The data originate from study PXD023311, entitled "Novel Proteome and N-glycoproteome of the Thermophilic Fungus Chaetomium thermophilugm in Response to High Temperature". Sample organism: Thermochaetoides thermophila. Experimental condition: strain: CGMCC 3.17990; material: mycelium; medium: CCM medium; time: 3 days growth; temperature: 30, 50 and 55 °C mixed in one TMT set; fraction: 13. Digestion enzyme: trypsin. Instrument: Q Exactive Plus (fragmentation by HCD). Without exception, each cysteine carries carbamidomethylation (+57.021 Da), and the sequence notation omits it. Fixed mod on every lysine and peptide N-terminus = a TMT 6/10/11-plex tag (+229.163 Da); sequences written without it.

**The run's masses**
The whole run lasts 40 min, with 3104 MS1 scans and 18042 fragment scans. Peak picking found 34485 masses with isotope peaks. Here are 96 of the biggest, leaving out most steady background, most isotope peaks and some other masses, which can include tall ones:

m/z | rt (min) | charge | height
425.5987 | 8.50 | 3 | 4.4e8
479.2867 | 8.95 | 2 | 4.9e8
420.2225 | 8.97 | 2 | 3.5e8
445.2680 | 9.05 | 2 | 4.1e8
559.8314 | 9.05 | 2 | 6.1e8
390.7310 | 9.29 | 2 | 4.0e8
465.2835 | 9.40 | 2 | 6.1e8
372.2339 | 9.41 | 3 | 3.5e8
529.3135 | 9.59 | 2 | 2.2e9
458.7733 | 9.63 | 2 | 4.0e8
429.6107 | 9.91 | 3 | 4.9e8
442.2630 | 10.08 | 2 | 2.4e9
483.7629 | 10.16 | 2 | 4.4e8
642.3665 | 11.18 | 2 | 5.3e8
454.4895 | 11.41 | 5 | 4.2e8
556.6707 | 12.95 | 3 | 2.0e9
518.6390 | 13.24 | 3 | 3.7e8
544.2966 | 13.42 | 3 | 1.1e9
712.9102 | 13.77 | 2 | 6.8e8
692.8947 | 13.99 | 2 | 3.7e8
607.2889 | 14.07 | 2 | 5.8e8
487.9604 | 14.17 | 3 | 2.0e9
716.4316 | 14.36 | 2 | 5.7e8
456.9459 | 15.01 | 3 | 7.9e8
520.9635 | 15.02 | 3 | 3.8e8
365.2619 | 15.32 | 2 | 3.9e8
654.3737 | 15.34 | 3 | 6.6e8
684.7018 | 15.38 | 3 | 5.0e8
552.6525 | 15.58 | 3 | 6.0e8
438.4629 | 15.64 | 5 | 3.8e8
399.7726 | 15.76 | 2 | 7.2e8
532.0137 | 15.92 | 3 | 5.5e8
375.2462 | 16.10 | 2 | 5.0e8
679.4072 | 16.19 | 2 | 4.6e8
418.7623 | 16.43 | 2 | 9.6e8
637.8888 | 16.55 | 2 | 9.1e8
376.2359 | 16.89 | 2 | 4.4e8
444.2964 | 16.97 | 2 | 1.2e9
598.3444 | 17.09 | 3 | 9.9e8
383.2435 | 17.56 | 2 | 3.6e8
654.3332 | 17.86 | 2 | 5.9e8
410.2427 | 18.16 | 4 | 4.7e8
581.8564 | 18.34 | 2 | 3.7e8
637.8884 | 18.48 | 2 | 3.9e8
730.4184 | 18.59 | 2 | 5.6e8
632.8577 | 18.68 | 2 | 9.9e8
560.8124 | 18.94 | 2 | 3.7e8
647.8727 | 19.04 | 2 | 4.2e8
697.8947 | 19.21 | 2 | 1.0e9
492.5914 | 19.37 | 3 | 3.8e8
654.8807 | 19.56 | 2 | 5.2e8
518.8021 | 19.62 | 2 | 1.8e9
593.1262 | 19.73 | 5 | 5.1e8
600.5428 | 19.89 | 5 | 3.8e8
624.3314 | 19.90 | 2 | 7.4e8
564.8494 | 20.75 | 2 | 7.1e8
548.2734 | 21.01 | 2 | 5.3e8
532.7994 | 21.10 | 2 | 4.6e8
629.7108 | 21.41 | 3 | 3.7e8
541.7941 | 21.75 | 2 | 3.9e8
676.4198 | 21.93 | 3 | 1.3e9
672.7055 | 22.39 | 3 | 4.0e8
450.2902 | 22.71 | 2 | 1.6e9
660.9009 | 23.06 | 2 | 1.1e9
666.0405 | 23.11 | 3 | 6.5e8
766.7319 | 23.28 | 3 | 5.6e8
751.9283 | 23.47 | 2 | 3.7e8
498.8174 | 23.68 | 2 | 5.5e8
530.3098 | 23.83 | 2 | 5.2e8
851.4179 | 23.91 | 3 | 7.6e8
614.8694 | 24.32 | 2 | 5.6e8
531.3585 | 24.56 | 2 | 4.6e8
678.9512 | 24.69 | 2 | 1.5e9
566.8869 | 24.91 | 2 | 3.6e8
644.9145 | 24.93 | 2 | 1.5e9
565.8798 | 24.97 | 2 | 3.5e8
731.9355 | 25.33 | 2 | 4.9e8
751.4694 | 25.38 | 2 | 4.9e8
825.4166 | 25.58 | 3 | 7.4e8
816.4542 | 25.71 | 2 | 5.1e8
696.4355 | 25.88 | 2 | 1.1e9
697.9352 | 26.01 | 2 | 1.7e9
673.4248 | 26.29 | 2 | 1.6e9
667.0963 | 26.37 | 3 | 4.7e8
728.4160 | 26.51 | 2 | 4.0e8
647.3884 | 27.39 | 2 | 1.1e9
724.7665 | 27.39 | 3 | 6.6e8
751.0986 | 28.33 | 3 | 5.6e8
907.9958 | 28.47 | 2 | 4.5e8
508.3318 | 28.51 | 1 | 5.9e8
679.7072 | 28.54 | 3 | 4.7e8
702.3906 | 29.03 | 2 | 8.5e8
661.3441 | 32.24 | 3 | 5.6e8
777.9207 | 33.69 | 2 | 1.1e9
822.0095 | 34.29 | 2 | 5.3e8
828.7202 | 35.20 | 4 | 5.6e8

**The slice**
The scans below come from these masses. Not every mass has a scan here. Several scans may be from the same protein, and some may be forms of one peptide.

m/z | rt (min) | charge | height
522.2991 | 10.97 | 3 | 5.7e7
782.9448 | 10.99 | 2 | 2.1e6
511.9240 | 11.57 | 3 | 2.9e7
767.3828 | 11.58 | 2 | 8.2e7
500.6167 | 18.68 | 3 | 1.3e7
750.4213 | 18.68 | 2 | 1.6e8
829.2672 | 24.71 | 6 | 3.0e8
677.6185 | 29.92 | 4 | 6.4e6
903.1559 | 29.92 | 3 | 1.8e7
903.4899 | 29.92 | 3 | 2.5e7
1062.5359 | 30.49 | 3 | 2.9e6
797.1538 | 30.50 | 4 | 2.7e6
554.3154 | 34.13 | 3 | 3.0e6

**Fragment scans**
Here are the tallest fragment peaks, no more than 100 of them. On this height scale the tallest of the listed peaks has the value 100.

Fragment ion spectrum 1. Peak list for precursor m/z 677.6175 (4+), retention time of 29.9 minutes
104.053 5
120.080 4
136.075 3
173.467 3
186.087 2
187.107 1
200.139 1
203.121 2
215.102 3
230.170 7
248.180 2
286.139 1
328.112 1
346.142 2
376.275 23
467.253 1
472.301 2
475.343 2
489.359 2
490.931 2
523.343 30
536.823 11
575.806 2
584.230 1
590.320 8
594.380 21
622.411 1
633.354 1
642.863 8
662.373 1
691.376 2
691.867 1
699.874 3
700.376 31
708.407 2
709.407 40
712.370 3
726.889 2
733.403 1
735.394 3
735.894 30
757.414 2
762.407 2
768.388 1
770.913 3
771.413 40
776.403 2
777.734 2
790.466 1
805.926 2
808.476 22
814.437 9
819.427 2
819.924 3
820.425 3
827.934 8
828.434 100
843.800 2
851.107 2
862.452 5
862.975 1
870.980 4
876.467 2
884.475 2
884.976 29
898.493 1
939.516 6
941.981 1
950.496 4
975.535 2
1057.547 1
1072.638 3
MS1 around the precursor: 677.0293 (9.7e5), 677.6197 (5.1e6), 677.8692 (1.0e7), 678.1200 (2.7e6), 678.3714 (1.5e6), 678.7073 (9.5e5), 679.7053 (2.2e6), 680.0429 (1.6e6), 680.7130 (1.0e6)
Fragment ions:
mz,ion
104.053,imm. M
120.080,imm. F
186.087,int. AN
187.107,int. VD-CO
215.102,int. VD
230.170,tag ion
286.139,int. VDA
328.112,int. PDD
346.142,int. MVD
376.275,y1
472.301,b4++
523.343,y2
536.823,b5++
584.230,int. PDDAAN
594.380,y3
642.863,b7++
691.376,b8-H2O++
691.867,b8-NH3++
700.376,b8++
709.407,y4
712.370,y11++
726.889,b9-H2O++
735.894,b9++
762.407,b10-H2O++
771.413,b10++
790.466,y5-H2O
808.476,y5
819.427,b11-H2O++
819.924,b11-NH3++
820.425,b11-NH3++ M+1
828.434,b11++
876.467,b12-NH3++
884.976,b12++
939.516,y6
941.981,b13-NH3++
950.496,b13++
1057.547,b15++
1072.638,b5
Shortlist: {"EKLNEPDDAANLMVDAFK": "high"}
Source protein: Vesicular-fusion protein sec17-like protein (CTHT_0008760, G0S051, Chaetomium thermophilum)

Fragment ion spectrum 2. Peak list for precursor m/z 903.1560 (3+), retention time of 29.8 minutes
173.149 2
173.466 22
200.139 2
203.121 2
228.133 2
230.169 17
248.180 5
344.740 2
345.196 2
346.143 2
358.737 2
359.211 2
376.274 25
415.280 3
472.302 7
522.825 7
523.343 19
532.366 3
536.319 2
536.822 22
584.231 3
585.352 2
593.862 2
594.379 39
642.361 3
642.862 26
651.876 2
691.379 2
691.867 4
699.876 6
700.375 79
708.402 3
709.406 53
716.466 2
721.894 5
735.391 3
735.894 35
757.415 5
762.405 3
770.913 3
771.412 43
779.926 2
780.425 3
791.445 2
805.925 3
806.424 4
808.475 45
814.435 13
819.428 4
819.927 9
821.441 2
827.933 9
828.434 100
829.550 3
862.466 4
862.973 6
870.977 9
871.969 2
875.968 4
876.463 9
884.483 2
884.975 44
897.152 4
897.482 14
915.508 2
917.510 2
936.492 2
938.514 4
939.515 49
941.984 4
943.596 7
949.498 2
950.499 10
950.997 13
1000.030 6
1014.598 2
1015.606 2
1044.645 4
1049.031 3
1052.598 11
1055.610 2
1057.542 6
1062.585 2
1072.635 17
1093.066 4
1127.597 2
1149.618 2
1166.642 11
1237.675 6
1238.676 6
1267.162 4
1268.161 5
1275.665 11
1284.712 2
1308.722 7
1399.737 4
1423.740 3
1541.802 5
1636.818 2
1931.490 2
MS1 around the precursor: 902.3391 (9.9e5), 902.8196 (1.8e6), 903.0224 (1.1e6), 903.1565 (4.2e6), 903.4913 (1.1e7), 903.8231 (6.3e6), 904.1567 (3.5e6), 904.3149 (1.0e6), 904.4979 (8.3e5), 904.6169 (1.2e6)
The same neutral mass as scan 1, at another charge and at about the same time. The peaks in common include that scan's b13++, b15++, y1, y2, y3, y4, y5 and y6.
Fragment ions:
mz,ion
200.139,int. LN-CO
228.133,int. LN
230.169,tag ion
346.143,int. MVD
358.737,b2++
359.211,b1
376.274,y1
415.280,b3++
472.302,b4++
523.343,y2
536.822,b5++
584.231,int. PDDAAN
585.352,b6++
594.379,y3
642.862,b7++
691.867,b8-NH3++
700.375,b8++
709.406,y4
716.466,b2
735.894,b9++
762.405,b10-H2O++
771.412,b10++
791.445,y5-NH3
808.475,y5
819.428,b11-H2O++
819.927,b11-NH3++
828.434,b11++
829.550,b3
875.968,b12-H2O++
876.463,b12-NH3++
884.975,b12++
897.152,p-H2O+++
897.482,p-NH3+++
939.515,y6
941.984,b13-NH3++
943.596,b4
950.499,b13++
950.997,b13++ M+1
1000.030,b14++
1044.645,a5
1049.031,b15-NH3++
1052.598,y7
1055.610,b5-NH3
1057.542,b15++
1072.635,b5
1093.066,b16++
1149.618,y8-NH3
1166.642,y8
1237.675,y9
1238.676,y9 M+1
1284.712,b7
1308.722,y10
1399.737,b8
1423.740,y11
Shortlist: {"EKLNEPDDAANLMVDAFK": "high"}
Source protein: Vesicular-fusion protein sec17-like protein (CTHT_0008760, G0S051, Chaetomium thermophilum)

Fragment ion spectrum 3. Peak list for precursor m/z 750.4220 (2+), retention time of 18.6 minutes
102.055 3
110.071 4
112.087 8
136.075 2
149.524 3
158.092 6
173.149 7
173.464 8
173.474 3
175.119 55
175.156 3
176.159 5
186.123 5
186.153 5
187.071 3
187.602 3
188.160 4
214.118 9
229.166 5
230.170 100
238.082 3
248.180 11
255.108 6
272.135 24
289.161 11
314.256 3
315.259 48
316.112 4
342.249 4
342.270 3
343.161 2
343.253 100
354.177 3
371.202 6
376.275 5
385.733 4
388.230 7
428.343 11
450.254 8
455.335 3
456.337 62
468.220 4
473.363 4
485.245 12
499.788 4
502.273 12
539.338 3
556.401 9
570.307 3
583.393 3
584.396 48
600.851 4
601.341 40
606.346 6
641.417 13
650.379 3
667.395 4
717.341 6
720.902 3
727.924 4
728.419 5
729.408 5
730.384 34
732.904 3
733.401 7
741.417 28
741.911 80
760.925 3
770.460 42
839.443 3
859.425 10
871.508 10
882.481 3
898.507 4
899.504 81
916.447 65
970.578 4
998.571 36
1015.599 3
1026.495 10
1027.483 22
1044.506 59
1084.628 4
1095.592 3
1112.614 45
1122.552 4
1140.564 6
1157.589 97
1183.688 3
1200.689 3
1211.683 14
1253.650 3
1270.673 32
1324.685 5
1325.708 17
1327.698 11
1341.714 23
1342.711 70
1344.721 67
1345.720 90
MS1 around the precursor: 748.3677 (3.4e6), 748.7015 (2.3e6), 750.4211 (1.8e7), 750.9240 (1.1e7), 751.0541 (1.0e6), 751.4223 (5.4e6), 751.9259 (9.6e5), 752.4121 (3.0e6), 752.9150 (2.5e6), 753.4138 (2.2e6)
Fragment ions:
mz,ion
102.055,imm. E
112.087,imm. R-NH3
158.092,y1-NH3
175.119,y1
186.123,int. VN-CO
187.071,int. GE
214.118,int. VN
230.170,tag ion
272.135,y2-NH3
289.161,y2
315.259,a1
316.112,int. GEE
343.161,int. EVN
343.253,b1
371.202,y3-NH3
388.230,y3
428.343,a2
456.337,b2
485.245,y4-NH3
502.273,y4
556.401,a3
584.396,b3
601.341,y5
641.417,b4
730.384,y6
741.417,p-H2O++
741.911,p-NH3++
770.460,b5
859.425,y7
871.508,a6
882.481,b6-NH3
899.504,b6
916.447,y8
970.578,a7
998.571,b7
1026.495,y9-H2O
1027.483,y9-NH3
1044.506,y9
1095.592,b8-NH3
1112.614,b8
1140.564,y10-NH3
1157.589,y10
1183.688,a9
1211.683,b9
Shortlist: {"LLQGEEVNVNR": "high"}
Source protein: Pru domain-containing protein (CTHT_0057900, G0SCN9, Chaetomium thermophilum)

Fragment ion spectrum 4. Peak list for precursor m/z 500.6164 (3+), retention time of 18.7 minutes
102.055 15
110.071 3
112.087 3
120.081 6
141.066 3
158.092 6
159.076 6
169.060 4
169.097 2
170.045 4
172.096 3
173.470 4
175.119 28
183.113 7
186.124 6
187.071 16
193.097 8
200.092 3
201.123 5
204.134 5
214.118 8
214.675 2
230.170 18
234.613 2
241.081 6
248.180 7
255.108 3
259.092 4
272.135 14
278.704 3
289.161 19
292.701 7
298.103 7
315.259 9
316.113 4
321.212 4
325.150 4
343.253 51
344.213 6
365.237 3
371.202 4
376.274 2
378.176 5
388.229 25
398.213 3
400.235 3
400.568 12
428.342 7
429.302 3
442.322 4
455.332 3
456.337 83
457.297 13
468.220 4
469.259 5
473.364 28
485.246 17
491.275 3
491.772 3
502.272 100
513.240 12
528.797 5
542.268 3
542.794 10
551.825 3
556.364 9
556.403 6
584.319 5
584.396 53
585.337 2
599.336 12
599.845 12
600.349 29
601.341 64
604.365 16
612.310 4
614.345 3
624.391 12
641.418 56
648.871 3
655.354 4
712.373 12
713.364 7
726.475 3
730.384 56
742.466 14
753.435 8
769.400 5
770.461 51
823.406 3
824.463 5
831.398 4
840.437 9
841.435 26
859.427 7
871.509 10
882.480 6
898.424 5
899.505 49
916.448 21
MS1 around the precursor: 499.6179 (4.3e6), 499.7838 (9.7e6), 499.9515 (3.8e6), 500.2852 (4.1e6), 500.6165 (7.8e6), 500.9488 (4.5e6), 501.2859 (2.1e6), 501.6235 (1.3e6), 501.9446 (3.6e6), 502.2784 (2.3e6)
Same neutral mass as scan 3, at another charge and at about the same time. The peaks in common include that scan's y1, y2, y3, y4, y5, y6, y7 and y8.
Fragment ions:
mz,ion
102.055,imm. E
112.087,imm. R-NH3
158.092,y1-NH3
159.076,int. GE-CO
169.060,int. GE-H2O
175.119,y1
186.124,int. VN-CO
187.071,int. GE
214.118,int. VN
230.170,tag ion
241.081,int. EE-H2O
259.092,int. EE
272.135,y2-NH3
289.161,y2
298.103,int. GEE-H2O
315.259,a1
316.113,int. GEE
343.253,b1
371.202,y3-NH3
388.229,y3
428.342,a2
456.337,b2
485.246,y4-NH3
502.272,y4
556.403,a3
584.319,y5-NH3
584.396,b3
601.341,y5
624.391,b4-NH3
641.418,b4
712.373,y6-H2O
730.384,y6
742.466,a5
753.435,b5-NH3
770.461,b5
859.427,y7
871.509,a6
882.480,b6-NH3
899.505,b6
916.448,y8
Shortlist: {"LLQGEEVNVNR": "high"}
Source protein: Pru domain-containing protein (CTHT_0057900, G0SCN9, Chaetomium thermophilum)

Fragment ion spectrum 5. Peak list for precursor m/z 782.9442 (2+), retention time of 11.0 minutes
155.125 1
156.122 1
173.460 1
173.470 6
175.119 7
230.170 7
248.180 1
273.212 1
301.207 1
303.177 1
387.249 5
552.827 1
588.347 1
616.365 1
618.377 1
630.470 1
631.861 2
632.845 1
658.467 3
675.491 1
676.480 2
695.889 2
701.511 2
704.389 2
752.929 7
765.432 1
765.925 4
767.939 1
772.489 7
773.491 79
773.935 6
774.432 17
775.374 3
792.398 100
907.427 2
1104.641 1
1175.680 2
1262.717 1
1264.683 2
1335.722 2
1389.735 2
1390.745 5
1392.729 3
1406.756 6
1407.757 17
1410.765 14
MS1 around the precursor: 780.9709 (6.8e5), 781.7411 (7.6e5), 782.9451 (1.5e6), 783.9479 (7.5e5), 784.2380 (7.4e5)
Fragment ions:
mz,ion
175.119,y1
230.170,tag ion
273.212,a1
301.207,b1
303.177,y2
552.827,b6++
588.347,b7++
630.470,a2
631.861,b8++
632.845,y9++
658.467,b2
695.889,b9++
773.491,b3
773.935,p-H2O++
774.432,p-NH3++
775.374,y7-NH3
792.398,y7
907.427,y8
1104.641,b6
1175.680,b7
1262.717,b8
1264.683,y9
Shortlist: {"AKDPSFASQR": "high"}
Source protein: Vesicular-fusion protein sec17-like protein (CTHT_0008760, G0S051, Chaetomium thermophilum)

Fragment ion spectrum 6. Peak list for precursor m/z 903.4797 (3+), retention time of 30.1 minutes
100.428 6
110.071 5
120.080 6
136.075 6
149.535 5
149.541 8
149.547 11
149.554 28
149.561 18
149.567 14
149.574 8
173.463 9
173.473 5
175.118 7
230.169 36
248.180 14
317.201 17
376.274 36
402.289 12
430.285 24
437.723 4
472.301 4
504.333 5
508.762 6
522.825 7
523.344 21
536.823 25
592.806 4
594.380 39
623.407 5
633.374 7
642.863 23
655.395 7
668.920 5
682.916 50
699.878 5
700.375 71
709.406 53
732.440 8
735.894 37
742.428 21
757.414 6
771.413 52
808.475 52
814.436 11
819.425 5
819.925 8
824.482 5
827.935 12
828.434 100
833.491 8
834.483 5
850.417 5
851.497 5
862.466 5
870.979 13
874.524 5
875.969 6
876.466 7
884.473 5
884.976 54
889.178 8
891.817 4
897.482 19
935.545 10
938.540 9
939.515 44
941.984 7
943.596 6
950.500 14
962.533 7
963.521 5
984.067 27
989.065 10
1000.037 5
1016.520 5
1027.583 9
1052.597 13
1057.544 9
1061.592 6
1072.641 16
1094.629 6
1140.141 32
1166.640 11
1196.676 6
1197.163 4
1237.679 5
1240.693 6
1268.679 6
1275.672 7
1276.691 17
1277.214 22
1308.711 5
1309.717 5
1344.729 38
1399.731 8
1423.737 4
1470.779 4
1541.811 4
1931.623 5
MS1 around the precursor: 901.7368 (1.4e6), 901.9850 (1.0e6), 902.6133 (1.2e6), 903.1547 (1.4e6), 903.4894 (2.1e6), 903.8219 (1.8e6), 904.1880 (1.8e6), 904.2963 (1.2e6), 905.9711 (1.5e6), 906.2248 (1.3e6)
Fragment ions:
mz,ion
120.080,imm. F
230.169,tag ion
376.274,y1
472.301,b4++
523.344,y2
536.823,b5++
594.380,y3
642.863,b7++
700.375,b8++
709.406,y4
735.894,b9++
771.413,b10++
808.475,y5
819.425,b11-H2O++
819.925,b11-NH3++
828.434,b11++
875.969,b12-H2O++
876.466,b12-NH3++
884.976,b12++
897.482,p-NH3+++
939.515,y6
941.984,b13-NH3++
943.596,b4
950.500,b13++
1000.037,b14++
1052.597,y7
1057.544,b15++
1072.641,b5
1166.640,y8
1237.679,y9
1308.711,y10
1309.717,y10 M+1
1399.731,b8
1423.737,y11
1470.779,b9
1541.811,b10
Shortlist: {"EKLNEPDDAANLMVDAFK via the M+1 peak": "fairly high"}
Source protein: Vesicular-fusion protein sec17-like protein (CTHT_0008760, G0S051, Chaetomium thermophilum)

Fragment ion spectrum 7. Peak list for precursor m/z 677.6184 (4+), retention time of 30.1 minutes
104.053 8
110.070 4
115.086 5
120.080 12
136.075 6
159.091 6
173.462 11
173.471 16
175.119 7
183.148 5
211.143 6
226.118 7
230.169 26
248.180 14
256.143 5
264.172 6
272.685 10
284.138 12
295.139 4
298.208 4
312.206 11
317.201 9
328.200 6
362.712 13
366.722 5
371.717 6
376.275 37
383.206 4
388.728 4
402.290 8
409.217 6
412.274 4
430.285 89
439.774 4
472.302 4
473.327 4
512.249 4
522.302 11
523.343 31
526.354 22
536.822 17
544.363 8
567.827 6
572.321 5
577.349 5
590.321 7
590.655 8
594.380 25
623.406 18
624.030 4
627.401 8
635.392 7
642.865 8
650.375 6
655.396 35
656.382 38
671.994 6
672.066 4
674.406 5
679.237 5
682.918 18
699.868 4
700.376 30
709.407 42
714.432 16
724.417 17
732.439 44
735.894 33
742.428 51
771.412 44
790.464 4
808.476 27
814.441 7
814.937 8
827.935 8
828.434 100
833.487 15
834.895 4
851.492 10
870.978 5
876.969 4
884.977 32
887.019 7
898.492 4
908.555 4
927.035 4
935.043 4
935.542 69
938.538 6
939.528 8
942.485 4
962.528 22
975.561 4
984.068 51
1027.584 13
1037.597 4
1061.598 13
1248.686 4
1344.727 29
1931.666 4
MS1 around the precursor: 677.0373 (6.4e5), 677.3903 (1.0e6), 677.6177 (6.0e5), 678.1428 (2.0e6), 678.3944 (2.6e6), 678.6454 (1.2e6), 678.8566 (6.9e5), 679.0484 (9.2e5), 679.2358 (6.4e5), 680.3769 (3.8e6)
Same neutral mass as scan 2, in a different charge state and at about the same time. Shared peaks include that scan's b10++, b11++, b12++, y1, y2, y3, y4 and y5.
Fragment ions:
mz,ion
104.053,imm. M
120.080,imm. F
230.169,tag ion
376.275,y1
472.302,b4++
523.343,y2
536.822,b5++
577.349,y3-NH3
594.380,y3
642.865,b7++
700.376,b8++
709.407,y4
714.432,int. KLNE
735.894,b9++
771.412,b10++
790.464,y5-H2O
808.476,y5
828.434,b11++
884.977,b12++
Shortlist: {"EKLNEPDDAANLMVDAFK": "high"}
Source protein: Vesicular-fusion protein sec17-like protein (CTHT_0008760, G0S051, Chaetomium thermophilum)

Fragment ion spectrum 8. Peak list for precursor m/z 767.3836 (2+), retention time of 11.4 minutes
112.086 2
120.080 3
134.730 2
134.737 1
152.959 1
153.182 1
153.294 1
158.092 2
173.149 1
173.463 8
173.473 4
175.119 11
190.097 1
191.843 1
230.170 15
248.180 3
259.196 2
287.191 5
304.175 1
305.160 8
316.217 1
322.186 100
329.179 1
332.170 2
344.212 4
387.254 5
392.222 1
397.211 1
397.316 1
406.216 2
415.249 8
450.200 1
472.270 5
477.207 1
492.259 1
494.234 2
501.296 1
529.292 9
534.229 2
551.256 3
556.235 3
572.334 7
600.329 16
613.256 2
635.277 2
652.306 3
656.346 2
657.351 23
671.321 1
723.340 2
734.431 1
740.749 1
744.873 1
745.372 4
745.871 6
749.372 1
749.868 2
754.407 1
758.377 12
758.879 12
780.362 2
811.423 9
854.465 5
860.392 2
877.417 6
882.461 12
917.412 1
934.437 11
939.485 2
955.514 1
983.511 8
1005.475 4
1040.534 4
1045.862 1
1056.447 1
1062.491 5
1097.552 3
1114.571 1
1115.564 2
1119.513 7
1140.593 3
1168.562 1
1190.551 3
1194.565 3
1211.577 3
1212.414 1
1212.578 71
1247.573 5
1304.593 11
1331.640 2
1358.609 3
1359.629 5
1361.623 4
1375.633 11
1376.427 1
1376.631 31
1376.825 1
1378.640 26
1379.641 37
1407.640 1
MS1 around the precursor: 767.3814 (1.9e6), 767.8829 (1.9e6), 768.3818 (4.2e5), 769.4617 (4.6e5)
Fragment ions:
mz,ion
112.086,imm. R-NH3
120.080,imm. F
158.092,y1-NH3
175.119,y1
230.170,tag ion
259.196,a1
287.191,b1
304.175,y2-H2O
305.160,y2-NH3
316.217,a2
322.186,y2
344.212,b2
387.254,a3
415.249,b3
472.270,b4
477.207,y4-NH3
494.234,y4
501.296,a5
529.292,b5
534.229,y5-NH3
551.256,y5
572.334,a6
600.329,b6
635.277,y6-NH3
652.306,y6
657.351,b7
723.340,y7
754.407,b8
758.377,p-H2O++
758.879,p-H2O++ M+1
780.362,y8
811.423,b9
854.465,a10
860.392,y9-NH3
877.417,y9
882.461,b10
917.412,y10-NH3
934.437,y10
955.514,a11
983.511,b11
1005.475,y11
1040.534,b12
1062.491,y12
1097.552,b13
1119.513,y13
1190.551,y14
1194.565,b14-H2O
1212.578,b14
1247.573,y15
Shortlist: {"GGAGGAGPGATGGDFR": "high"}
Source protein: Pru domain-containing protein (CTHT_0057900, G0SCN9, Chaetomium thermophilum)

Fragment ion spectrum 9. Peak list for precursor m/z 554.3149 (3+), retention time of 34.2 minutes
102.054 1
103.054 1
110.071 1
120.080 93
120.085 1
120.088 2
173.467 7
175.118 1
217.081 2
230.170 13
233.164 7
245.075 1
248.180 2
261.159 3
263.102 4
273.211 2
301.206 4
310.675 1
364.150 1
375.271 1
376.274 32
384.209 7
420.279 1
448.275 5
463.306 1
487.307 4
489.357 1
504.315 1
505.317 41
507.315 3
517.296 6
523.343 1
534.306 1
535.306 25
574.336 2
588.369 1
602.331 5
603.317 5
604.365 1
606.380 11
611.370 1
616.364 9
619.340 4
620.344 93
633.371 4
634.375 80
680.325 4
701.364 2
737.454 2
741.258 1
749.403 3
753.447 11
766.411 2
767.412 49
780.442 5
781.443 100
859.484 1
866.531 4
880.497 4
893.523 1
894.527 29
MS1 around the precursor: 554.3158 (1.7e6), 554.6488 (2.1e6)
Fragment ions:
mz,ion
102.054,imm. E
120.080,imm. F
217.081,int. N(deam)E-CO
230.170,tag ion
233.164,int. FL-CO
245.075,int. N(deam)E
261.159,int. FL
263.102,int. FN(deam)
273.211,a1
301.206,b1
310.675,y3++
376.274,y1
384.209,y4++
420.279,a2
448.275,b2
487.307,y2-H2O
505.317,y2
507.315,a3
517.296,b3-H2O
535.306,b3
602.331,y3-H2O
603.317,y3-NH3
606.380,a4
616.364,b4-H2O
620.344,y3
634.375,b4
749.403,y4-H2O
753.447,a5
767.412,y4
781.443,b5
866.531,a6
880.497,y5
894.527,b6
Shortlist: {"AFSVFLFN(deam)EK": "high"}
Source protein: isopentenyl-diphosphate Delta-isomerase (CTHT_0033420, G0S5S2, Chaetomium thermophilum)

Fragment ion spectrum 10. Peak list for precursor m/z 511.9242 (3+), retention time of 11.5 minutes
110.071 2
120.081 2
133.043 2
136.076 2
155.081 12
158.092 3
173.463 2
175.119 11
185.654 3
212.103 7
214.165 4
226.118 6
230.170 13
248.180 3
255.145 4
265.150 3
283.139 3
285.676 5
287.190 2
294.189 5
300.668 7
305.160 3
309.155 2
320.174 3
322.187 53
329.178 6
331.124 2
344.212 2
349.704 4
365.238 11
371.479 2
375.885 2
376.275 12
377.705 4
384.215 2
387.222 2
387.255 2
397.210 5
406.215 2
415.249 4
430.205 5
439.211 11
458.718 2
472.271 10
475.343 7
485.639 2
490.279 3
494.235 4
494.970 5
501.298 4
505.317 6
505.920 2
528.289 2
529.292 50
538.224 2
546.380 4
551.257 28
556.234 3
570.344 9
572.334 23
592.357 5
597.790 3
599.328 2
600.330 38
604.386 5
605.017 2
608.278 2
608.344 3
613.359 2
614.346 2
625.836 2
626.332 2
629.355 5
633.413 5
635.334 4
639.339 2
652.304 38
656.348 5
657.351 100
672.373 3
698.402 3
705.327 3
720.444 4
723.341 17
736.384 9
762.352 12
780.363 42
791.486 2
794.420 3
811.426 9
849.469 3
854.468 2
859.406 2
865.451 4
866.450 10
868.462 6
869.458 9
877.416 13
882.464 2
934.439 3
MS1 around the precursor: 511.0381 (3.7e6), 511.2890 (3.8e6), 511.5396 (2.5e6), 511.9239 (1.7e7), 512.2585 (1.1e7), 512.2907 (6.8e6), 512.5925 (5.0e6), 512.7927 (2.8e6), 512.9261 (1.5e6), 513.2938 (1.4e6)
Same neutral mass as scan 8, at another charge and at about the same time. The peaks in common include scan 8's y2, y4, y5, y6, y7, y8, y9 and y10.
Fragment ions:
mz,ion
120.081,imm. F
155.081,int. GP
158.092,y1-NH3
175.119,y1
212.103,int. GPG
226.118,int. AGP
230.170,tag ion
283.139,int. GAGP
287.190,b1
305.160,y2-NH3
322.187,y2
331.124,int. TGGD
344.212,b2
387.255,a3
415.249,b3
430.205,y9-H2O++
439.211,y9++
458.718,y10-H2O++
472.271,b4
494.235,y4
501.298,a5
505.920,p-H2O+++
529.292,b5
551.257,y5
572.334,a6
600.330,b6
629.355,a7
639.339,b7-H2O
652.304,y6
657.351,b7
705.327,y7-H2O
723.341,y7
762.352,y8-H2O
780.363,y8
811.426,b9
854.468,a10
859.406,y9-H2O
877.416,y9
882.464,b10
934.439,y10
Shortlist: {"GGAGGAGPGATGGDFR": "high"}
Source protein: Pru domain-containing protein (CTHT_0057900, G0SCN9, Chaetomium thermophilum)

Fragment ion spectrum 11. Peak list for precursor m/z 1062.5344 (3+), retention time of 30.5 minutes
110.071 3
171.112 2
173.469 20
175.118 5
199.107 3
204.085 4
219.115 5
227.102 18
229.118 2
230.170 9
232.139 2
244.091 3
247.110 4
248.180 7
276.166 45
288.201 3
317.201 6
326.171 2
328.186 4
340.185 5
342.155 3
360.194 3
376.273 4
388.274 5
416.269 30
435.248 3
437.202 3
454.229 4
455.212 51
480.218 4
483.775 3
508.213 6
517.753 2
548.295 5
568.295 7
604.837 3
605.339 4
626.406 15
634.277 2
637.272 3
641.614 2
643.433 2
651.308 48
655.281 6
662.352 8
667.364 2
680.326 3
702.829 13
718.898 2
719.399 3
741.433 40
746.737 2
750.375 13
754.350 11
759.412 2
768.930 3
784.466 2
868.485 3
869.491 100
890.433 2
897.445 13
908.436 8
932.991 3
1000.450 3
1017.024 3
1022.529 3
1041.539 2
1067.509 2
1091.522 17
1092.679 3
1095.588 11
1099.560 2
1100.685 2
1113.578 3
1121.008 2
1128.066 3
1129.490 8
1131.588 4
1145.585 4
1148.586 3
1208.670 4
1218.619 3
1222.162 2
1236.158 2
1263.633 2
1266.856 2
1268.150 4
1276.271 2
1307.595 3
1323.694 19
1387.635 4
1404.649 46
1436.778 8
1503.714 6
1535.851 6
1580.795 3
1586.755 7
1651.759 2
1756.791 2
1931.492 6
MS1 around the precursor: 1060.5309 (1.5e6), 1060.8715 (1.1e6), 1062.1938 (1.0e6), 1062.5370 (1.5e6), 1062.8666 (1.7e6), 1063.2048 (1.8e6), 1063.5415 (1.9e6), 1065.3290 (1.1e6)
Fragment ions:
mz,ion
110.071,imm. H
171.112,int. PT-CO
175.118,y1
199.107,int. PT
219.115,int. VM(ox)-CO
227.102,int. PE
229.118,int. LD
230.170,tag ion
244.091,int. DQ
247.110,int. VM(ox)
276.166,y2
317.201,b1
326.171,int. PLD
328.186,int. DLV
340.185,int. PEL
342.155,int. GHF
360.194,int. LVM(ox)
388.274,a2
416.269,b2
454.229,int. PLDQ
455.212,int. PELD
508.213,int. PTDGH
517.753,y8++
568.295,int. PELDL
626.406,b4
634.277,y5-NH3
651.308,y5
655.281,int. PTDGHF
667.364,int. PELDLV
680.326,int. PLDQPE
702.829,y12++
741.433,b5
750.375,y6
869.491,b6
897.445,y7
1091.522,y9
1095.588,b8
1208.670,b9
1218.619,b20++
1268.150,b21++
1307.595,y11
1323.694,b10
1404.649,y12
1436.778,b11
1503.714,y13
1535.851,b12
1586.755,y14-CH4SO
Shortlist: {"SVPLDQPELDLVM(ox)VPTDGHFVPYDTR": "high"}
Source protein: Pru domain-containing protein (CTHT_0057900, G0SCN9, Chaetomium thermophilum)

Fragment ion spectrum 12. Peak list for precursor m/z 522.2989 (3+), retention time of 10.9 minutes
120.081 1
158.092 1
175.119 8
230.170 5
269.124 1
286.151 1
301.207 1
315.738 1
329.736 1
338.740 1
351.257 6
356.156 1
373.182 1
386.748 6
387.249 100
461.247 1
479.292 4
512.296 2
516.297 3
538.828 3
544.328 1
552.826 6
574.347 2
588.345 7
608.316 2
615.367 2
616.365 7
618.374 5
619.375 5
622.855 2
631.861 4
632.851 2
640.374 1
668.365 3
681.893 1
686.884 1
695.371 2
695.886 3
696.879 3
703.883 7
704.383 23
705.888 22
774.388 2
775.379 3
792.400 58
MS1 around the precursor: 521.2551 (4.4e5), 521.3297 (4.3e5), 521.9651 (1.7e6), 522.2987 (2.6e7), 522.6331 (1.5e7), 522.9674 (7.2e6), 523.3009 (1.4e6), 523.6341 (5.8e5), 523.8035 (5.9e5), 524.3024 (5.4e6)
Same neutral mass as scan 5, at another charge and at about the same time. Recurring here: that scan's b1, b6++, b7++, b8++, b9++, y1, y7 and y9++.
Fragment ions:
mz,ion
120.081,imm. F
158.092,y1-NH3
175.119,y1
230.170,tag ion
286.151,y2-NH3
301.207,b1
329.736,b2++
373.182,y3-NH3
387.249,b3++
461.247,y4
479.292,b5++
516.297,p-H2O+++
552.826,b6++
588.345,b7++
608.316,y5
622.855,b8-H2O++
631.861,b8++
632.851,y9++
686.884,b9-H2O++
695.886,b9++
774.388,y7-H2O
775.379,y7-NH3
792.400,y7
Shortlist: {"AKDPSFASQR": "high"}
Source protein: Vesicular-fusion protein sec17-like protein (CTHT_0008760, G0S051, Chaetomium thermophilum)

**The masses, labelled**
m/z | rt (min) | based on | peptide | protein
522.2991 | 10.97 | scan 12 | AKDPSFASQR | Vesicular-fusion protein sec17-like protein (G0S051)
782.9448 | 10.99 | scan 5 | AKDPSFASQR | Vesicular-fusion protein sec17-like protein (G0S051)
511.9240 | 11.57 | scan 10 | GGAGGAGPGATGGDFR | Pru domain-containing protein (G0SCN9)
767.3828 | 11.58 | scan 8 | GGAGGAGPGATGGDFR | Pru domain-containing protein (G0SCN9)
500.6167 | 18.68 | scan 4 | LLQGEEVNVNR | Pru domain-containing protein (G0SCN9)
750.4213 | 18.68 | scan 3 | LLQGEEVNVNR | Pru domain-containing protein (G0SCN9)
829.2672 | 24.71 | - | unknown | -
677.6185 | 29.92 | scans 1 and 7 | EKLNEPDDAANLMVDAFK | Vesicular-fusion protein sec17-like protein (G0S051)
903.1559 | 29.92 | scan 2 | EKLNEPDDAANLMVDAFK | Vesicular-fusion protein sec17-like protein (G0S051)
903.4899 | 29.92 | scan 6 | EKLNEPDDAANLMVDAFK via the M+1 peak | Vesicular-fusion protein sec17-like protein (G0S051)
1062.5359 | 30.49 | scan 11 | SVPLDQPELDLVM(ox)VPTDGHFVPYDTR | Pru domain-containing protein (G0SCN9)
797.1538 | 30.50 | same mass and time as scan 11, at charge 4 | SVPLDQPELDLVM(ox)VPTDGHFVPYDTR | Pru domain-containing protein (G0SCN9)
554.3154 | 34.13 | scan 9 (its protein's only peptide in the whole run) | AFSVFLFN(deam)EK | isopentenyl-diphosphate Delta-isomerase (G0S5S2) (rests on one peptide)

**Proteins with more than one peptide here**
- Scans 1, 2, 5, 6, 7 and 12: 2 peptides of Vesicular-fusion protein sec17-like protein (CTHT_0008760, G0S051, Chaetomium thermophilum). These scans cover residues 68-85 and 226-235 of its 291 residues.
- Scans 3, 4, 8, 10 and 11: 3 peptides of Pru domain-containing protein (CTHT_0057900, G0SCN9, Chaetomium thermophilum). These scans cover residues 51-76, 133-143 and 183-198 of its 400 residues.